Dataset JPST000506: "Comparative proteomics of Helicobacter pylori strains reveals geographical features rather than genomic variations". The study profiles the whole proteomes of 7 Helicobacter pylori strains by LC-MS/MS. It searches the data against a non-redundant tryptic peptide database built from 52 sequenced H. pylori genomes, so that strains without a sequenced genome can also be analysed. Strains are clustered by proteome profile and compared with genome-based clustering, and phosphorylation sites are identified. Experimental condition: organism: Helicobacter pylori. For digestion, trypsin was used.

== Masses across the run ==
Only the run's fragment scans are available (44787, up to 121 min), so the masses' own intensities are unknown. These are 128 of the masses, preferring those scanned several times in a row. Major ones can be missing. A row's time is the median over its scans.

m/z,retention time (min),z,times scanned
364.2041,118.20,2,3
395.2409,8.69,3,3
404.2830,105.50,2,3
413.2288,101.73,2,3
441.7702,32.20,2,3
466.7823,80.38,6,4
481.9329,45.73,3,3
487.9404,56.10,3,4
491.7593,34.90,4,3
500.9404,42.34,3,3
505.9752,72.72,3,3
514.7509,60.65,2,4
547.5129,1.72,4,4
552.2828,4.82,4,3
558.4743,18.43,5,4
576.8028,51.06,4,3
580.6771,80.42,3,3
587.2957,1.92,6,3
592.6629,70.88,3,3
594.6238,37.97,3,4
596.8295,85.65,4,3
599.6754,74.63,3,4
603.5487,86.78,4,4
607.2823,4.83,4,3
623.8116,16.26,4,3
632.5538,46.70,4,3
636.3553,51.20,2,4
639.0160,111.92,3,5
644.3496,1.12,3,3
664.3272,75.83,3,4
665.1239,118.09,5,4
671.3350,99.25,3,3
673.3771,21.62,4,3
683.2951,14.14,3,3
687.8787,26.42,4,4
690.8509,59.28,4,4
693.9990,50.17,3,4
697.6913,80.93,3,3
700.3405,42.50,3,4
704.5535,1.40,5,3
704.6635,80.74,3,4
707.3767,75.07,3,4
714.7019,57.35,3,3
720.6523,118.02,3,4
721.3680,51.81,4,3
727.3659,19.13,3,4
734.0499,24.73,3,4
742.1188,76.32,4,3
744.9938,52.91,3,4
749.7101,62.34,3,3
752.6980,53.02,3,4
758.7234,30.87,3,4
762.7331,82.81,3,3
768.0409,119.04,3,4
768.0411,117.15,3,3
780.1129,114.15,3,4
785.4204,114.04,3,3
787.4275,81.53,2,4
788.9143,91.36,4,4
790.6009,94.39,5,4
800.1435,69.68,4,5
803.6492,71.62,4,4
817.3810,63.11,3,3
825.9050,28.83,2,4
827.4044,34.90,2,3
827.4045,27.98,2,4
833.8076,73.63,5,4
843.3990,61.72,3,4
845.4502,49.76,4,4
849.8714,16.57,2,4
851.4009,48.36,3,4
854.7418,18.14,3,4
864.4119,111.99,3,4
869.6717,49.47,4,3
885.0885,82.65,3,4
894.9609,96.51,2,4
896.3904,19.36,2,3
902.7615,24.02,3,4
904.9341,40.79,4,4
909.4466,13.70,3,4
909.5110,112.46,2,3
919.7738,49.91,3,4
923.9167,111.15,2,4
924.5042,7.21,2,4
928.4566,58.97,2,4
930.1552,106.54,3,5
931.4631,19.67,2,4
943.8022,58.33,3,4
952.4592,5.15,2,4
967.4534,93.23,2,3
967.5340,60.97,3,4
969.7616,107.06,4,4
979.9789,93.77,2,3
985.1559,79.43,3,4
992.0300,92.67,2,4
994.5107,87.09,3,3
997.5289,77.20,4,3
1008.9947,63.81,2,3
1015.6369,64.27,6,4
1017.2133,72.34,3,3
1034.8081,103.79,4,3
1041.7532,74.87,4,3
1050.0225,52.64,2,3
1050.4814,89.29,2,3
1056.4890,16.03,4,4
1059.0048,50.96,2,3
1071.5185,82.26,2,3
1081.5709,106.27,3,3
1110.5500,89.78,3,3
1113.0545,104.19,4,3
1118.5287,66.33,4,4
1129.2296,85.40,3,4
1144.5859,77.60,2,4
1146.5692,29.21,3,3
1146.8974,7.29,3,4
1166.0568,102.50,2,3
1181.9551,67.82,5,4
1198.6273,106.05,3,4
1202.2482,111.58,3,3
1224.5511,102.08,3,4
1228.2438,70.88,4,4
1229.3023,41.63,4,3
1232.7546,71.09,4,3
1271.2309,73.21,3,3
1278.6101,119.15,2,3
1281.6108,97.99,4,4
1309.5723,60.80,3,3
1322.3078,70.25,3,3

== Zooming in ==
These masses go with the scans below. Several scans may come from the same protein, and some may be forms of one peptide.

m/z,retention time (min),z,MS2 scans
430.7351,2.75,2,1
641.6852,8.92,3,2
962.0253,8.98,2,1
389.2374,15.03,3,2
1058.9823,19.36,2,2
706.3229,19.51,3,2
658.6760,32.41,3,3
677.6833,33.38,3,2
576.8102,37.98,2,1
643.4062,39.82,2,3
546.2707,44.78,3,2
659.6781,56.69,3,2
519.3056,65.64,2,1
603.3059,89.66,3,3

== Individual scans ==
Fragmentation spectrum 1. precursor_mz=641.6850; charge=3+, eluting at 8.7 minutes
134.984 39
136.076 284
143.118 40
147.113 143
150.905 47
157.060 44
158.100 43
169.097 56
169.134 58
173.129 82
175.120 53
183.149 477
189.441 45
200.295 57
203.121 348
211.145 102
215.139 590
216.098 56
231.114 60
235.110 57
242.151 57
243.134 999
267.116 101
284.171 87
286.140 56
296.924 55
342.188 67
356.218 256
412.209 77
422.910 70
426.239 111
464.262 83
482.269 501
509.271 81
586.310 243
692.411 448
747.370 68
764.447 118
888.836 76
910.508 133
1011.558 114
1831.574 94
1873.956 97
Suggested sequence: IEIMPISQTFAPLPTHK, probability 0.99
Fragment annotation:
134.984 39 ?
136.076 284 ?
143.118 40 ?
147.113 143 y1
150.905 47 ?
157.060 44 ?
158.100 43 ?
169.097 56 internal AP
169.134 58 ?
173.129 82 ?
175.120 53 ?
183.149 477 internal PI-CO
189.441 45 ?
200.295 57 ?
203.121 348 ?
211.145 102 internal PI
215.139 590 a2
216.098 56 internal SQ
231.114 60 ?
235.110 57 ?
242.151 57 ?
243.134 999 b2
267.116 101 ?
284.171 87 y2
286.140 56 ?
296.924 55 ?
342.188 67 internal IMP
356.218 256 b3
412.209 77 ?
422.910 70 ?
426.239 111 internal PISQ
464.262 83 y4-H2O
482.269 501 y4
509.271 81 ?
586.310 243 ?
692.411 448 y6
747.370 68 ?
764.447 118 ?
888.836 76 ?
910.508 133 y8
1011.558 114 y9
1831.574 94 ?
1873.956 97 ?

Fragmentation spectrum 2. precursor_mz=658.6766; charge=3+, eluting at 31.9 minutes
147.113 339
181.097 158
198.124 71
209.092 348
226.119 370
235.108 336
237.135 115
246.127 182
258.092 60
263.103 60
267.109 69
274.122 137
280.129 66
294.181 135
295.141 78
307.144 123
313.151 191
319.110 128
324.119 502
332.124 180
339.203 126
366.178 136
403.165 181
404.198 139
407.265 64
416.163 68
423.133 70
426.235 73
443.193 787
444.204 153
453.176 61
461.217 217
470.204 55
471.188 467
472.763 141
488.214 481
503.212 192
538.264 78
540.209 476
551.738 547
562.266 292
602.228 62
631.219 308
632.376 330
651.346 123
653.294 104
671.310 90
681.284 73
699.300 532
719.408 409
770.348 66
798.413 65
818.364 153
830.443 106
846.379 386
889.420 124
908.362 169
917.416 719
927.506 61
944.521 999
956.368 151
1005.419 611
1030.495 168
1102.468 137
Suggested sequence: VHEGEFFALPQSPQLFK, probability 0.99
Fragment annotation:
147.113 339 y1
181.097 158 ?
198.124 71 ?
209.092 348 ?
226.119 370 ?
235.108 336 ?
237.135 115 b2
246.127 182 ?
258.092 60 ?
263.103 60 ?
267.109 69 ?
274.122 137 ?
280.129 66 ?
294.181 135 y2
295.141 78 internal PQS-H2O
307.144 123 ?
313.151 191 internal PQS
319.110 128 ?
324.119 502 ?
332.124 180 ?
339.203 126 internal LPQ
366.178 136 b3
403.165 181 ?
404.198 139 ?
407.265 64 y3
416.163 68 ?
423.133 70 ?
426.235 73 internal LPQS
443.193 787 ?
444.204 153 ?
453.176 61 internal HEGE
461.217 217 ?
470.204 55 ?
471.188 467 ?
472.763 141 y8++
488.214 481 ?
503.212 192 ?
538.264 78 internal PQSPQ
540.209 476 ?
551.738 547 ?
562.266 292 ?
602.228 62 ?
631.219 308 ?
632.376 330 y5
651.346 123 internal PQSPQL
653.294 104 ?
671.310 90 ?
681.284 73 ?
699.300 532 ?
719.408 409 y6
770.348 66 ?
798.413 65 ?
818.364 153 ?
830.443 106 y7-NH3
846.379 386 b7
889.420 124 a8
908.362 169 ?
917.416 719 b8
927.506 61 ?
944.521 999 y8
956.368 151 ?
1005.419 611 ?
1030.495 168 b9
1102.468 137 ?

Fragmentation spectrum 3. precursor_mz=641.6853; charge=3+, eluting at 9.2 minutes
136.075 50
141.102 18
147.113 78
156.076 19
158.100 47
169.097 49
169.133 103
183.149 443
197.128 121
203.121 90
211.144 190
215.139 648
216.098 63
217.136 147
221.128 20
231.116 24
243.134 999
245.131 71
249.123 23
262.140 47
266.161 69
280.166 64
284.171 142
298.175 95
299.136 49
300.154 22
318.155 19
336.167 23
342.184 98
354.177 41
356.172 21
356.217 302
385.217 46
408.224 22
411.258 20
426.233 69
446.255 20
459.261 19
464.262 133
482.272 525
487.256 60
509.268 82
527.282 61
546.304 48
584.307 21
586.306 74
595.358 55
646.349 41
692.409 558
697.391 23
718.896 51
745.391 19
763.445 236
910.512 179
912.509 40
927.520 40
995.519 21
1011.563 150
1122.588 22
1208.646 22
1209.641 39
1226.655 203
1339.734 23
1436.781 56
The same precursor as scan 1. The peaks in common include that scan's b2, b3, y1, y2, y4, y6, y8 and y9.
Suggested sequence: IEIMPISQTFAPLPTHK, probability 0.99
Fragment annotation:
136.075 50 ?
141.102 18 internal AP-CO
147.113 78 y1
156.076 19 ?
158.100 47 ?
169.097 49 internal AP
169.133 103 ?
183.149 443 internal PI-CO
197.128 121 ?
203.121 90 ?
211.144 190 internal PI
215.139 648 a2
216.098 63 internal SQ
217.136 147 internal IM-CO
221.128 20 internal TF-CO
231.116 24 internal TF-H2O
243.134 999 b2
245.131 71 internal IM
249.123 23 internal TF
262.140 47 ?
266.161 69 y2-H2O
280.166 64 internal PIS-H2O
284.171 142 y2
298.175 95 internal PIS
299.136 49 ?
300.154 22 ?
318.155 19 internal PTH-H2O
336.167 23 internal PTH
342.184 98 internal IMP
354.177 41 ?
356.172 21 ?
356.217 302 b3
385.217 46 y3
408.224 22 ?
411.258 20 ?
426.233 69 internal PISQ
446.255 20 ?
459.261 19 a4
464.262 133 y4-H2O
482.272 525 y4
487.256 60 b4
509.268 82 ?
527.282 61 internal PISQT
546.304 48 internal PLPTH
584.307 21 b5
586.306 74 ?
595.358 55 y5
646.349 41 ?
692.409 558 y6
697.391 23 b6
718.896 51 y13++
745.391 19 ?
763.445 236 y7
910.512 179 y8
912.509 40 ?
927.520 40 ?
995.519 21 b9-H2O
1011.563 150 y9
1122.588 22 y10-NH3
1208.646 22 y11-H2O
1209.641 39 y11-NH3
1226.655 203 y11
1339.734 23 y12
1436.781 56 y13

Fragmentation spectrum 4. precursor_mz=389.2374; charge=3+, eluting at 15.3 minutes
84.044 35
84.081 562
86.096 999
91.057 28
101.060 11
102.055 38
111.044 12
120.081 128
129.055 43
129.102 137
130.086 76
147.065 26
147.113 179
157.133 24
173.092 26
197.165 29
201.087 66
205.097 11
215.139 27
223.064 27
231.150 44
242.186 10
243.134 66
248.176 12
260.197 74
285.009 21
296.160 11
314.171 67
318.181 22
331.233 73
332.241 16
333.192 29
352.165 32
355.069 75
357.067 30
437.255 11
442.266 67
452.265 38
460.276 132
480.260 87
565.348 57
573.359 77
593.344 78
Suggested sequence: KFGFLLEALK, probability 0.99
Fragment annotation:
84.044 35 imm E-H2O
84.081 562 imm K-NH3
86.096 999 imm L/I
91.057 28 ?
101.060 11 ?
102.055 38 imm E
111.044 12 ?
120.081 128 imm F
129.055 43 ?
129.102 137 y1-H2O
130.086 76 y1-NH3
147.065 26 ?
147.113 179 y1
157.133 24 ?
173.092 26 internal EA-CO
197.165 29 ?
201.087 66 internal EA
205.097 11 internal FG
215.139 27 internal LE-CO
223.064 27 ?
231.150 44 ?
242.186 10 y2-H2O
243.134 66 internal LE
248.176 12 a2
260.197 74 y2
285.009 21 ?
296.160 11 internal LEA-H2O
314.171 67 internal LEA
318.181 22 internal GFL
331.233 73 y3
332.241 16 y3 iso1
333.192 29 b3
352.165 32 internal FGF
355.069 75 ?
357.067 30 ?
437.255 11 y8-NH3++
442.266 67 y4-H2O
452.265 38 a4
460.276 132 y4
480.260 87 b4
565.348 57 a5
573.359 77 y5
593.344 78 b5

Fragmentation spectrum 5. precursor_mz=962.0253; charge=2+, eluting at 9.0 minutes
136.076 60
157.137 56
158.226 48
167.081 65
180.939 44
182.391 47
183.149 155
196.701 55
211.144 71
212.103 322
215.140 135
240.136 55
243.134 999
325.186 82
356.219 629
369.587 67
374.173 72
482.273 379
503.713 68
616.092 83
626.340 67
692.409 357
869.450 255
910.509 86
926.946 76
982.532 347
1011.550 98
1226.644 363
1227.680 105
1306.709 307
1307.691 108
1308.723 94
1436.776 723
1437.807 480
The same neutral mass as scan 3, at another charge and at about the same time. Recurring here: that scan's b2, b3, y4, y6, y8, y9, y11 and y13.
Suggested sequence: IEIMPISQTFAPLPTHK, probability 0.99
Fragment annotation:
136.076 60 ?
157.137 56 ?
158.226 48 ?
167.081 65 ?
180.939 44 ?
182.391 47 ?
183.149 155 internal PI-CO
196.701 55 ?
211.144 71 internal PI
212.103 322 ?
215.140 135 a2
240.136 55 ?
243.134 999 b2
325.186 82 ?
356.219 629 b3
369.587 67 ?
374.173 72 internal EIM
482.273 379 y4
503.713 68 ?
616.092 83 ?
626.340 67 ?
692.409 357 y6
869.450 255 ?
910.509 86 y8
926.946 76 ?
982.532 347 ?
1011.550 98 y9
1226.644 363 y11
1227.680 105 ?
1306.709 307 ?
1307.691 108 ?
1308.723 94 ?
1436.776 723 y13
1437.807 480 ?

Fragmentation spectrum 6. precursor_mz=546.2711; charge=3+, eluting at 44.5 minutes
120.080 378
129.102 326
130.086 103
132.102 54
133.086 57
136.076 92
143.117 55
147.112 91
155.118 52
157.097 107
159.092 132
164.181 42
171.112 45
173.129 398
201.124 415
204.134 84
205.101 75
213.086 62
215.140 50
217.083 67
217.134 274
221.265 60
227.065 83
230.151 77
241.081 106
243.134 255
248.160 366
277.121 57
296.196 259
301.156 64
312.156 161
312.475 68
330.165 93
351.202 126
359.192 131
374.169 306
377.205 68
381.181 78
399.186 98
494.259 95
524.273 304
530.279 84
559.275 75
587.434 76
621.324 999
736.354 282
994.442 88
Suggested sequence: LSLESLEEDPFETK, probability 0.99
Fragment annotation:
120.080 378 imm F
129.102 326 y1-H2O
130.086 103 y1-NH3
132.102 54 ?
133.086 57 ?
136.076 92 ?
143.117 55 ?
147.112 91 y1
155.118 52 ?
157.097 107 ?
159.092 132 ?
164.181 42 ?
171.112 45 ?
173.129 398 a2
201.124 415 b2
204.134 84 ?
205.101 75 ?
213.086 62 internal DP
215.140 50 internal LE-CO
217.083 67 internal ES
217.134 274 ?
221.265 60 ?
227.065 83 ?
230.151 77 y2-H2O
241.081 106 ?
243.134 255 internal LE
248.160 366 y2
277.121 57 internal FE
296.196 259 b3-H2O
301.156 64 ?
312.156 161 internal SLE-H2O
312.475 68 ?
330.165 93 internal SLE
351.202 126 ?
359.192 131 y3-H2O
374.169 306 internal PFE
377.205 68 y3
381.181 78 ?
399.186 98 ?
494.259 95 ?
524.273 304 y4
530.279 84 b5
559.275 75 ?
587.434 76 ?
621.324 999 y5
736.354 282 y6
994.442 88 y8

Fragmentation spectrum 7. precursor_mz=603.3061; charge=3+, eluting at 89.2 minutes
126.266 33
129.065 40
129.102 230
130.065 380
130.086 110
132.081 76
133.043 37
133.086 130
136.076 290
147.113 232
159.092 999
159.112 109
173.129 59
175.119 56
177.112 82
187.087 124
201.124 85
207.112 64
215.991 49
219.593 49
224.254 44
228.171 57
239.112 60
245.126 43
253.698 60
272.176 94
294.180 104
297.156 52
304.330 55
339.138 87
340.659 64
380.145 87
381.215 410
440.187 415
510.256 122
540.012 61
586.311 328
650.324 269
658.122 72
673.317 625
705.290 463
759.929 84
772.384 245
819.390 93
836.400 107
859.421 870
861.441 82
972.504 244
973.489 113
Suggested sequence: SNHTPLWLSVYESFK, probability 0.99
Fragment annotation:
126.266 33 ?
129.065 40 ?
129.102 230 y1-H2O
130.065 380 ?
130.086 110 y1-NH3
132.081 76 ?
133.043 37 ?
133.086 130 ?
136.076 290 imm Y
147.113 232 y1
159.092 999 imm W
159.112 109 ?
173.129 59 internal LS-CO
175.119 56 ?
177.112 82 ?
187.087 124 ?
201.124 85 internal LS
207.112 64 ?
215.991 49 ?
219.593 49 ?
224.254 44 ?
228.171 57 ?
239.112 60 internal HT
245.126 43 ?
253.698 60 ?
272.176 94 ?
294.180 104 y2
297.156 52 ?
304.330 55 ?
339.138 87 b3
340.659 64 ?
380.145 87 internal YES
381.215 410 y3
440.187 415 b4
510.256 122 y4
540.012 61 ?
586.311 328 ?
650.324 269 b6
658.122 72 ?
673.317 625 y5
705.290 463 ?
759.929 84 ?
772.384 245 y6
819.390 93 ?
836.400 107 b7
859.421 870 y7
861.441 82 ?
972.504 244 y8
973.489 113 ?

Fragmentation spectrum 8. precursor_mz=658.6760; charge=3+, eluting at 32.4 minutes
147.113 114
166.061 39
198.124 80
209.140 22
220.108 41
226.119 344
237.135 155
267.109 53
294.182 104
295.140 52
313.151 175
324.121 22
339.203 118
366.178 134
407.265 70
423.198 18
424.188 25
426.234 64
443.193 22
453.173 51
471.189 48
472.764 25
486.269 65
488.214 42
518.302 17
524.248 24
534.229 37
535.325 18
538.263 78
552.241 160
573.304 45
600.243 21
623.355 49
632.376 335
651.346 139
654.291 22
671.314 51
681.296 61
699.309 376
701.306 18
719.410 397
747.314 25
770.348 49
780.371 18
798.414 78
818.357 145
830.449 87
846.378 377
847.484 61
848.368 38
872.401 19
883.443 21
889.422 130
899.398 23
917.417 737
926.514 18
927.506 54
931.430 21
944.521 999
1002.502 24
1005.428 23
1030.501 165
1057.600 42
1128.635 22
Same precursor as scan 2. Recurring here: that scan's b9, y1, y2, y3, y5, y6, y8 and y8++.
Suggested sequence: VHEGEFFALPQSPQLFK, probability 0.99
Fragment annotation:
147.113 114 y1
166.061 39 ?
198.124 80 internal PQ-CO
209.140 22 a2
220.108 41 ?
226.119 344 internal PQ
237.135 155 b2
267.109 53 internal HE
294.182 104 y2
295.140 52 internal FF
313.151 175 internal PQS
324.121 22 ?
339.203 118 internal LPQ
366.178 134 b3
407.265 70 y3
423.198 18 b4
424.188 25 internal EFF
426.234 64 internal LPQS
443.193 22 ?
453.173 51 internal HEGE
471.189 48 ?
472.764 25 y8++
486.269 65 internal PQLF
488.214 42 ?
518.302 17 y4-NH3
524.248 24 a5
534.229 37 b5-H2O
535.325 18 y4
538.263 78 internal PQSPQ
552.241 160 b5
573.304 45 ?
600.243 21 ?
623.355 49 ?
632.376 335 y5
651.346 139 internal PQSPQL
654.291 22 ?
671.314 51 a6
681.296 61 b6-H2O
699.309 376 b6
701.306 18 ?
719.410 397 y6
747.314 25 ?
770.348 49 ?
780.371 18 ?
798.414 78 ?
818.357 145 ?
830.449 87 y7-NH3
846.378 377 b7
847.484 61 ?
848.368 38 ?
872.401 19 ?
883.443 21 ?
889.422 130 a8
899.398 23 b8-H2O
917.417 737 b8
926.514 18 y8-H2O
927.506 54 ?
931.430 21 ?
944.521 999 y8
1002.502 24 a9
1005.428 23 ?
1030.501 165 b9
1057.600 42 y9
1128.635 22 y10

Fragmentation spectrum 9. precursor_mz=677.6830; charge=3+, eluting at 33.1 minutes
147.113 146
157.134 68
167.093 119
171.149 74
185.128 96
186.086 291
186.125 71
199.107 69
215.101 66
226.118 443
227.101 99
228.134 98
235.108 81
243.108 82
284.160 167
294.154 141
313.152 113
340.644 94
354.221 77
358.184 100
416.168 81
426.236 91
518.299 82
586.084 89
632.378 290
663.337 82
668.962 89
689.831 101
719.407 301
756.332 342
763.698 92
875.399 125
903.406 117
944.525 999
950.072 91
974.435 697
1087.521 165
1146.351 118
Suggested sequence: VH(+57.02)EGEFFALPQSPQLFK, probability 0.40; or (+57.02)-VHEGEFFALPQSPQLFK, probability 0.30; or something unlisted, probability 0.30
Localization is not certain.
Fragment annotation (top candidate):
147.113 146 y1
157.134 68 internal AL-CO
167.093 119 ?
171.149 74 ?
185.128 96 internal AL
186.086 291 ?
186.125 71 ?
199.107 69 ?
215.101 66 ?
226.118 443 internal PQ
227.101 99 ?
228.134 98 ?
235.108 81 ?
243.108 82 ?
284.160 167 ?
294.154 141 b2
313.152 113 internal PQS
340.644 94 ?
354.221 77 ?
358.184 100 ?
416.168 81 ?
426.236 91 internal LPQS
518.299 82 y4-NH3
586.084 89 ?
632.378 290 y5
663.337 82 ?
668.962 89 ?
689.831 101 ?
719.407 301 y6
756.332 342 b6
763.698 92 ?
875.399 125 a7
903.406 117 b7
944.525 999 y8
950.072 91 ?
974.435 697 b8
1087.521 165 b9
1146.351 118 ?

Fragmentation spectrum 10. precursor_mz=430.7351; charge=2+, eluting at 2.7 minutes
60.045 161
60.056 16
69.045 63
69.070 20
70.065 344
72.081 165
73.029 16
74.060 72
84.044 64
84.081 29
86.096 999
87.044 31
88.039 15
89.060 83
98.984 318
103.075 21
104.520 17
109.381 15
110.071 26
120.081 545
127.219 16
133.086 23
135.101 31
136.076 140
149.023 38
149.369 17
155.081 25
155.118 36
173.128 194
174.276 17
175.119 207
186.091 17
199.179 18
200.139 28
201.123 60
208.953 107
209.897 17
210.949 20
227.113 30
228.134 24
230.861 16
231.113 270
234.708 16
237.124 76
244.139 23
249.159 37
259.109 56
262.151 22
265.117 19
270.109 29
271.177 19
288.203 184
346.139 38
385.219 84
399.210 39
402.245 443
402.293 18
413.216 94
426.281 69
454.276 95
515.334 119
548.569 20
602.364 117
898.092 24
Suggested sequence: (-17.03)-QFSLNLR, probability 0.99
Fragment annotation:
60.045 161 imm S
60.056 16 ?
69.045 63 ?
69.070 20 ?
70.065 344 ?
72.081 165 ?
73.029 16 ?
74.060 72 ?
84.044 64 a1
84.081 29 ?
86.096 999 imm L/I
87.044 31 ?
88.039 15 ?
89.060 83 ?
98.984 318 ?
103.075 21 ?
104.520 17 ?
109.381 15 ?
110.071 26 ?
120.081 545 imm F
127.219 16 ?
133.086 23 ?
135.101 31 ?
136.076 140 ?
149.023 38 ?
149.369 17 ?
155.081 25 ?
155.118 36 ?
173.128 194 internal SL-CO
174.276 17 ?
175.119 207 y1
186.091 17 ?
199.179 18 ?
200.139 28 internal LN-CO
201.123 60 internal SL
208.953 107 ?
209.897 17 ?
210.949 20 ?
227.113 30 ?
228.134 24 internal LN
230.861 16 ?
231.113 270 a2
234.708 16 ?
237.124 76 ?
244.139 23 ?
249.159 37 ?
259.109 56 b2
262.151 22 ?
265.117 19 ?
270.109 29 ?
271.177 19 y2-NH3
288.203 184 y2
346.139 38 b3
385.219 84 y3-NH3
399.210 39 ?
402.245 443 y3
402.293 18 ?
413.216 94 ?
426.281 69 ?
454.276 95 ?
515.334 119 y4
548.569 20 ?
602.364 117 y5
898.092 24 ?

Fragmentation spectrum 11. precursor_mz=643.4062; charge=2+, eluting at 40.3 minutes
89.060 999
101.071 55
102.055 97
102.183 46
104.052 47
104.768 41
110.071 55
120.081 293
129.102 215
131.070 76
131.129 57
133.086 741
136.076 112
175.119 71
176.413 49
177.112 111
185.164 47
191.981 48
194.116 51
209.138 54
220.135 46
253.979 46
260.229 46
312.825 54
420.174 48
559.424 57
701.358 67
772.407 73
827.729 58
Suggested sequence: unknown

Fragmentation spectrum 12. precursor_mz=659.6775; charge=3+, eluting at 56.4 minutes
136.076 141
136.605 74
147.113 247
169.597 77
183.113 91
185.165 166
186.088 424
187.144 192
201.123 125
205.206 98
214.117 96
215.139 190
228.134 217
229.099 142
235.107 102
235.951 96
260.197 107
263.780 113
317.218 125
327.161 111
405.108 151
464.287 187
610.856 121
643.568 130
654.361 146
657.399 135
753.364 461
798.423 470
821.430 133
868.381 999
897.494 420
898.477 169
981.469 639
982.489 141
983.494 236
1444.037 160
Suggested sequence: DKPMVLGGVVLDC(+57.02)EFGLK, probability 0.99
Fragment annotation:
136.076 141 ?
136.605 74 ?
147.113 247 y1
169.597 77 ?
183.113 91 ?
185.165 166 ?
186.088 424 ?
187.144 192 ?
201.123 125 ?
205.206 98 ?
214.117 96 internal GGV
215.139 190 ?
228.134 217 internal LGG
229.099 142 internal PM
235.107 102 ?
235.951 96 ?
260.197 107 y2
263.780 113 ?
317.218 125 y3
327.161 111 ?
405.108 151 internal DC(+57.02)E
464.287 187 y4
610.856 121 ?
643.568 130 ?
654.361 146 ?
657.399 135 ?
753.364 461 y6
798.423 470 b8
821.430 133 ?
868.381 999 y7
897.494 420 b9
898.477 169 ?
981.469 639 y8
982.489 141 ?
983.494 236 ?
1444.037 160 ?

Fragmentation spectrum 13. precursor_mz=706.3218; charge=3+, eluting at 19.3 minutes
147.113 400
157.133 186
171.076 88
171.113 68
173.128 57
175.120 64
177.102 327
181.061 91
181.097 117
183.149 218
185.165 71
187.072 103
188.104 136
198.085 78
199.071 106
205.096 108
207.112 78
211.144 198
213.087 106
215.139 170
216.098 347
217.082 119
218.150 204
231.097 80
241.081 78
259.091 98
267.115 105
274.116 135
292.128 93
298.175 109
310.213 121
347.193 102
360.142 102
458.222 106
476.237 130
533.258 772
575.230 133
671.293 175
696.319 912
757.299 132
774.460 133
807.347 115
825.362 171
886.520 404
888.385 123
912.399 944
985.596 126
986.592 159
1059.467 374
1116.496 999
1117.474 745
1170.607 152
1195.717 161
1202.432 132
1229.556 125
Suggested sequence: NTEETIEALGFSEYGEEAK, probability 0.99
Fragment annotation:
147.113 400 y1
157.133 186 ?
171.076 88 ?
171.113 68 internal LG
173.128 57 ?
175.120 64 ?
177.102 327 internal GF-CO
181.061 91 ?
181.097 117 ?
183.149 218 ?
185.165 71 ?
187.072 103 internal GE
188.104 136 a2
198.085 78 b2-H2O
199.071 106 b2-NH3
205.096 108 internal GF
207.112 78 ?
211.144 198 ?
213.087 106 internal TE-H2O
215.139 170 internal TI
216.098 347 b2
217.082 119 internal SE
218.150 204 y2
231.097 80 internal TE
241.081 78 internal EE-H2O
259.091 98 internal EE
267.115 105 ?
274.116 135 internal GFS-H2O
292.128 93 internal GFS
298.175 109 ?
310.213 121 ?
347.193 102 y3
360.142 102 internal TEE
458.222 106 y4-H2O
476.237 130 y4
533.258 772 y5
575.230 133 b5
671.293 175 b6-NH3
696.319 912 y6
757.299 132 ?
774.460 133 ?
807.347 115 y7-H2O
825.362 171 y7
886.520 404 ?
888.385 123 b8
912.399 944 y8
985.596 126 ?
986.592 159 ?
1059.467 374 y9
1116.496 999 y10
1117.474 745 ?
1170.607 152 ?
1195.717 161 ?
1202.432 132 ?
1229.556 125 y11

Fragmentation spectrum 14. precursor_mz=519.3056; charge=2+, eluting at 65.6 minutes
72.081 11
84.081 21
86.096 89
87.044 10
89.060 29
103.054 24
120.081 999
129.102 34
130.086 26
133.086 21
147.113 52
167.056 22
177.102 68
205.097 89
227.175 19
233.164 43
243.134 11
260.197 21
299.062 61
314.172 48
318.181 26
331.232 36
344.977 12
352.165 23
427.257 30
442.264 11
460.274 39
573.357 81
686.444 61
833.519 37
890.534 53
Compared with scan 4, the neutral mass is about 128.09 Da lighter. Recurring here: scan 4's y1, y2, y3, y4 and y5. Shifted by that mass: that scan's b3 to 205.097 (b2 here), b4 to 352.165 (b3 here).
Suggested sequence: FGFLLEALK, probability 0.99
Fragment annotation:
72.081 11 ?
84.081 21 imm K-NH3
86.096 89 imm L/I
87.044 10 ?
89.060 29 ?
103.054 24 ?
120.081 999 imm F
129.102 34 y1-H2O
130.086 26 y1-NH3
133.086 21 ?
147.113 52 y1
167.056 22 ?
177.102 68 a2
205.097 89 b2
227.175 19 internal LL
233.164 43 ?
243.134 11 internal LE
260.197 21 y2
299.062 61 ?
314.172 48 internal LEA
318.181 26 internal GFL
331.232 36 y3
344.977 12 ?
352.165 23 b3
427.257 30 internal LLEA
442.264 11 y4-H2O
460.274 39 y4
573.357 81 y5
686.444 61 y6
833.519 37 y7
890.534 53 y8

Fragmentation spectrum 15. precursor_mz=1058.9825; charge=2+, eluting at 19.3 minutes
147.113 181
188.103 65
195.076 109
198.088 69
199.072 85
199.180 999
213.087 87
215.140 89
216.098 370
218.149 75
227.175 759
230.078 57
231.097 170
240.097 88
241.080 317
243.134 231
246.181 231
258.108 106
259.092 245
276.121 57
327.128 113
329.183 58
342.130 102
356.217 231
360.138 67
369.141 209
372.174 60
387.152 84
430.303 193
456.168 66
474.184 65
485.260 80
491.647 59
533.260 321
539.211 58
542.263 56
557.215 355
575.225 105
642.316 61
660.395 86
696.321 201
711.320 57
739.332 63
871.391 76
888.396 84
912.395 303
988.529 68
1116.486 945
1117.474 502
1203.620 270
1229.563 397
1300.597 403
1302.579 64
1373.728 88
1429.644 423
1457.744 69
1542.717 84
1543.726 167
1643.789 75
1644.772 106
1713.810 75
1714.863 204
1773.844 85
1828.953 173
The same neutral mass as scan 13, in a different charge state and at about the same time. Shared peaks include that scan's b8, y1, y2, y5, y6, y8, y10 and y11.
Suggested sequence: NTEETIEALGFSEYGEEAK, probability 0.99
Fragment annotation:
147.113 181 y1
188.103 65 a2
195.076 109 ?
198.088 69 b2-H2O
199.072 85 b2-NH3
199.180 999 ?
213.087 87 internal TE-H2O
215.140 89 internal TI
216.098 370 b2
218.149 75 y2
227.175 759 ?
230.078 57 ?
231.097 170 internal TE
240.097 88 ?
241.080 317 internal EE-H2O
243.134 231 internal IE
246.181 231 ?
258.108 106 ?
259.092 245 internal EE
276.121 57 ?
327.128 113 b3-H2O
329.183 58 y3-H2O
342.130 102 internal TEE-H2O
356.217 231 ?
360.138 67 internal TEE
369.141 209 ?
372.174 60 ?
387.152 84 internal GEEA
430.303 193 ?
456.168 66 b4-H2O
474.184 65 b4
485.260 80 ?
491.647 59 ?
533.260 321 y5
539.211 58 ?
542.263 56 ?
557.215 355 b5-H2O
575.225 105 b5
642.316 61 ?
660.395 86 ?
696.321 201 y6
711.320 57 ?
739.332 63 ?
871.391 76 ?
888.396 84 b8
912.395 303 y8
988.529 68 ?
1116.486 945 y10
1117.474 502 y10 iso1
1203.620 270 ?
1229.563 397 y11
1300.597 403 y12
1302.579 64 ?
1373.728 88 ?
1429.644 423 y13
1457.744 69 ?
1542.717 84 y14
1543.726 167 ?
1643.789 75 y15
1644.772 106 y15 iso1
1713.810 75 ?
1714.863 204 ?
1773.844 85 ?
1828.953 173 ?

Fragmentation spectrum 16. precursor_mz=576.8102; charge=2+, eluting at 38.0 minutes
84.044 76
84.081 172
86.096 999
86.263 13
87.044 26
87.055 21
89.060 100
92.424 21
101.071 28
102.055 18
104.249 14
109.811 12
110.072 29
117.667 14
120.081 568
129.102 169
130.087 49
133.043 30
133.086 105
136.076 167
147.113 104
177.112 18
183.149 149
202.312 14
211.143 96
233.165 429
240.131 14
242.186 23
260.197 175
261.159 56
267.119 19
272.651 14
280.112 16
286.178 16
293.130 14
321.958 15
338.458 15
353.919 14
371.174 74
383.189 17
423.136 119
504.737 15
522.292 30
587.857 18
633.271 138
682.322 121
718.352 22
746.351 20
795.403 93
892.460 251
Suggested sequence: FIPLC(+57.02)FDLK, probability 0.99
Fragment annotation:
84.044 76 ?
84.081 172 imm K-NH3
86.096 999 imm L/I
86.263 13 ?
87.044 26 ?
87.055 21 ?
89.060 100 ?
92.424 21 ?
101.071 28 ?
102.055 18 ?
104.249 14 ?
109.811 12 ?
110.072 29 ?
117.667 14 ?
120.081 568 imm F
129.102 169 y1-H2O
130.087 49 y1-NH3
133.043 30 imm C(cam)
133.086 105 ?
136.076 167 ?
147.113 104 y1
177.112 18 ?
183.149 149 internal IP-CO
202.312 14 ?
211.143 96 internal IP
233.165 429 a2
240.131 14 ?
242.186 23 y2-H2O
260.197 175 y2
261.159 56 b2
267.119 19 ?
272.651 14 ?
280.112 16 ?
286.178 16 ?
293.130 14 ?
321.958 15 ?
338.458 15 ?
353.919 14 ?
371.174 74 internal PLC(+57.02)
383.189 17 ?
423.136 119 internal C(+57.02)FD
504.737 15 ?
522.292 30 y4
587.857 18 ?
633.271 138 internal PLC(+57.02)FD
682.322 121 y5
718.352 22 ?
746.351 20 internal PLC(+57.02)FDL
795.403 93 y6
892.460 251 y7

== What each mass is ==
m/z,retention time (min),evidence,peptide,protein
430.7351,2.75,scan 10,(-17.03)-QFSLNLR,SDR family oxidoreductase (A0ABD7CDL0)
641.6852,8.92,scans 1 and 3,IEIMPISQTFAPLPTHK,SDR family oxidoreductase (A0ABD7CDL0)
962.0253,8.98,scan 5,IEIMPISQTFAPLPTHK,SDR family oxidoreductase (A0ABD7CDL0)
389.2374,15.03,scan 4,KFGFLLEALK,aspS
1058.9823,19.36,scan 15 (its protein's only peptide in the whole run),NTEETIEALGFSEYGEEAK,Uncharacterized protein (A0A0D3RKV4) (rests on one peptide)
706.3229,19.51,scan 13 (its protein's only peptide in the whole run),NTEETIEALGFSEYGEEAK,Uncharacterized protein (A0A0D3RKV4) (rests on one peptide)
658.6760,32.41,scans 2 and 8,VHEGEFFALPQSPQLFK,aspS
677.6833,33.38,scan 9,VH(+57.02)EGEFFALPQSPQLFK (only a guess),"aspS, if the peptide is right"
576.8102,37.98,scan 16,FIPLC(+57.02)FDLK,SDR family oxidoreductase (A0ABD7CDL0)
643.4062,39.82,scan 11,unknown,-
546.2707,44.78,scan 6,LSLESLEEDPFETK,ispDF
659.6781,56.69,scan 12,DKPMVLGGVVLDC(+57.02)EFGLK,ispDF
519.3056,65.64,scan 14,FGFLLEALK,aspS
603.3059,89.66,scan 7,SNHTPLWLSVYESFK,ispDF

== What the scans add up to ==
- Scans 1, 3, 5, 10 and 16: 3 peptides of SDR family oxidoreductase (HGK51_05200, A0ABD7CDL0). These scans cover residues 49-57, 157-163 and 232-248 of its 250 residues.
- Scans 2, 4, 8 and 14: 3 peptides of Aspartate--tRNA(Asp/Asn) ligase (aspS, Q9ZLL9). These scans cover residues 182-198 and 505-514 of its 579 residues. Scan 9 may belong here too.
- Scans 6, 7 and 12: 3 peptides of Bifunctional enzyme IspD/IspF (ispDF, O25664). These scans cover residues 13-26, 60-74 and 261-278 of its 406 residues.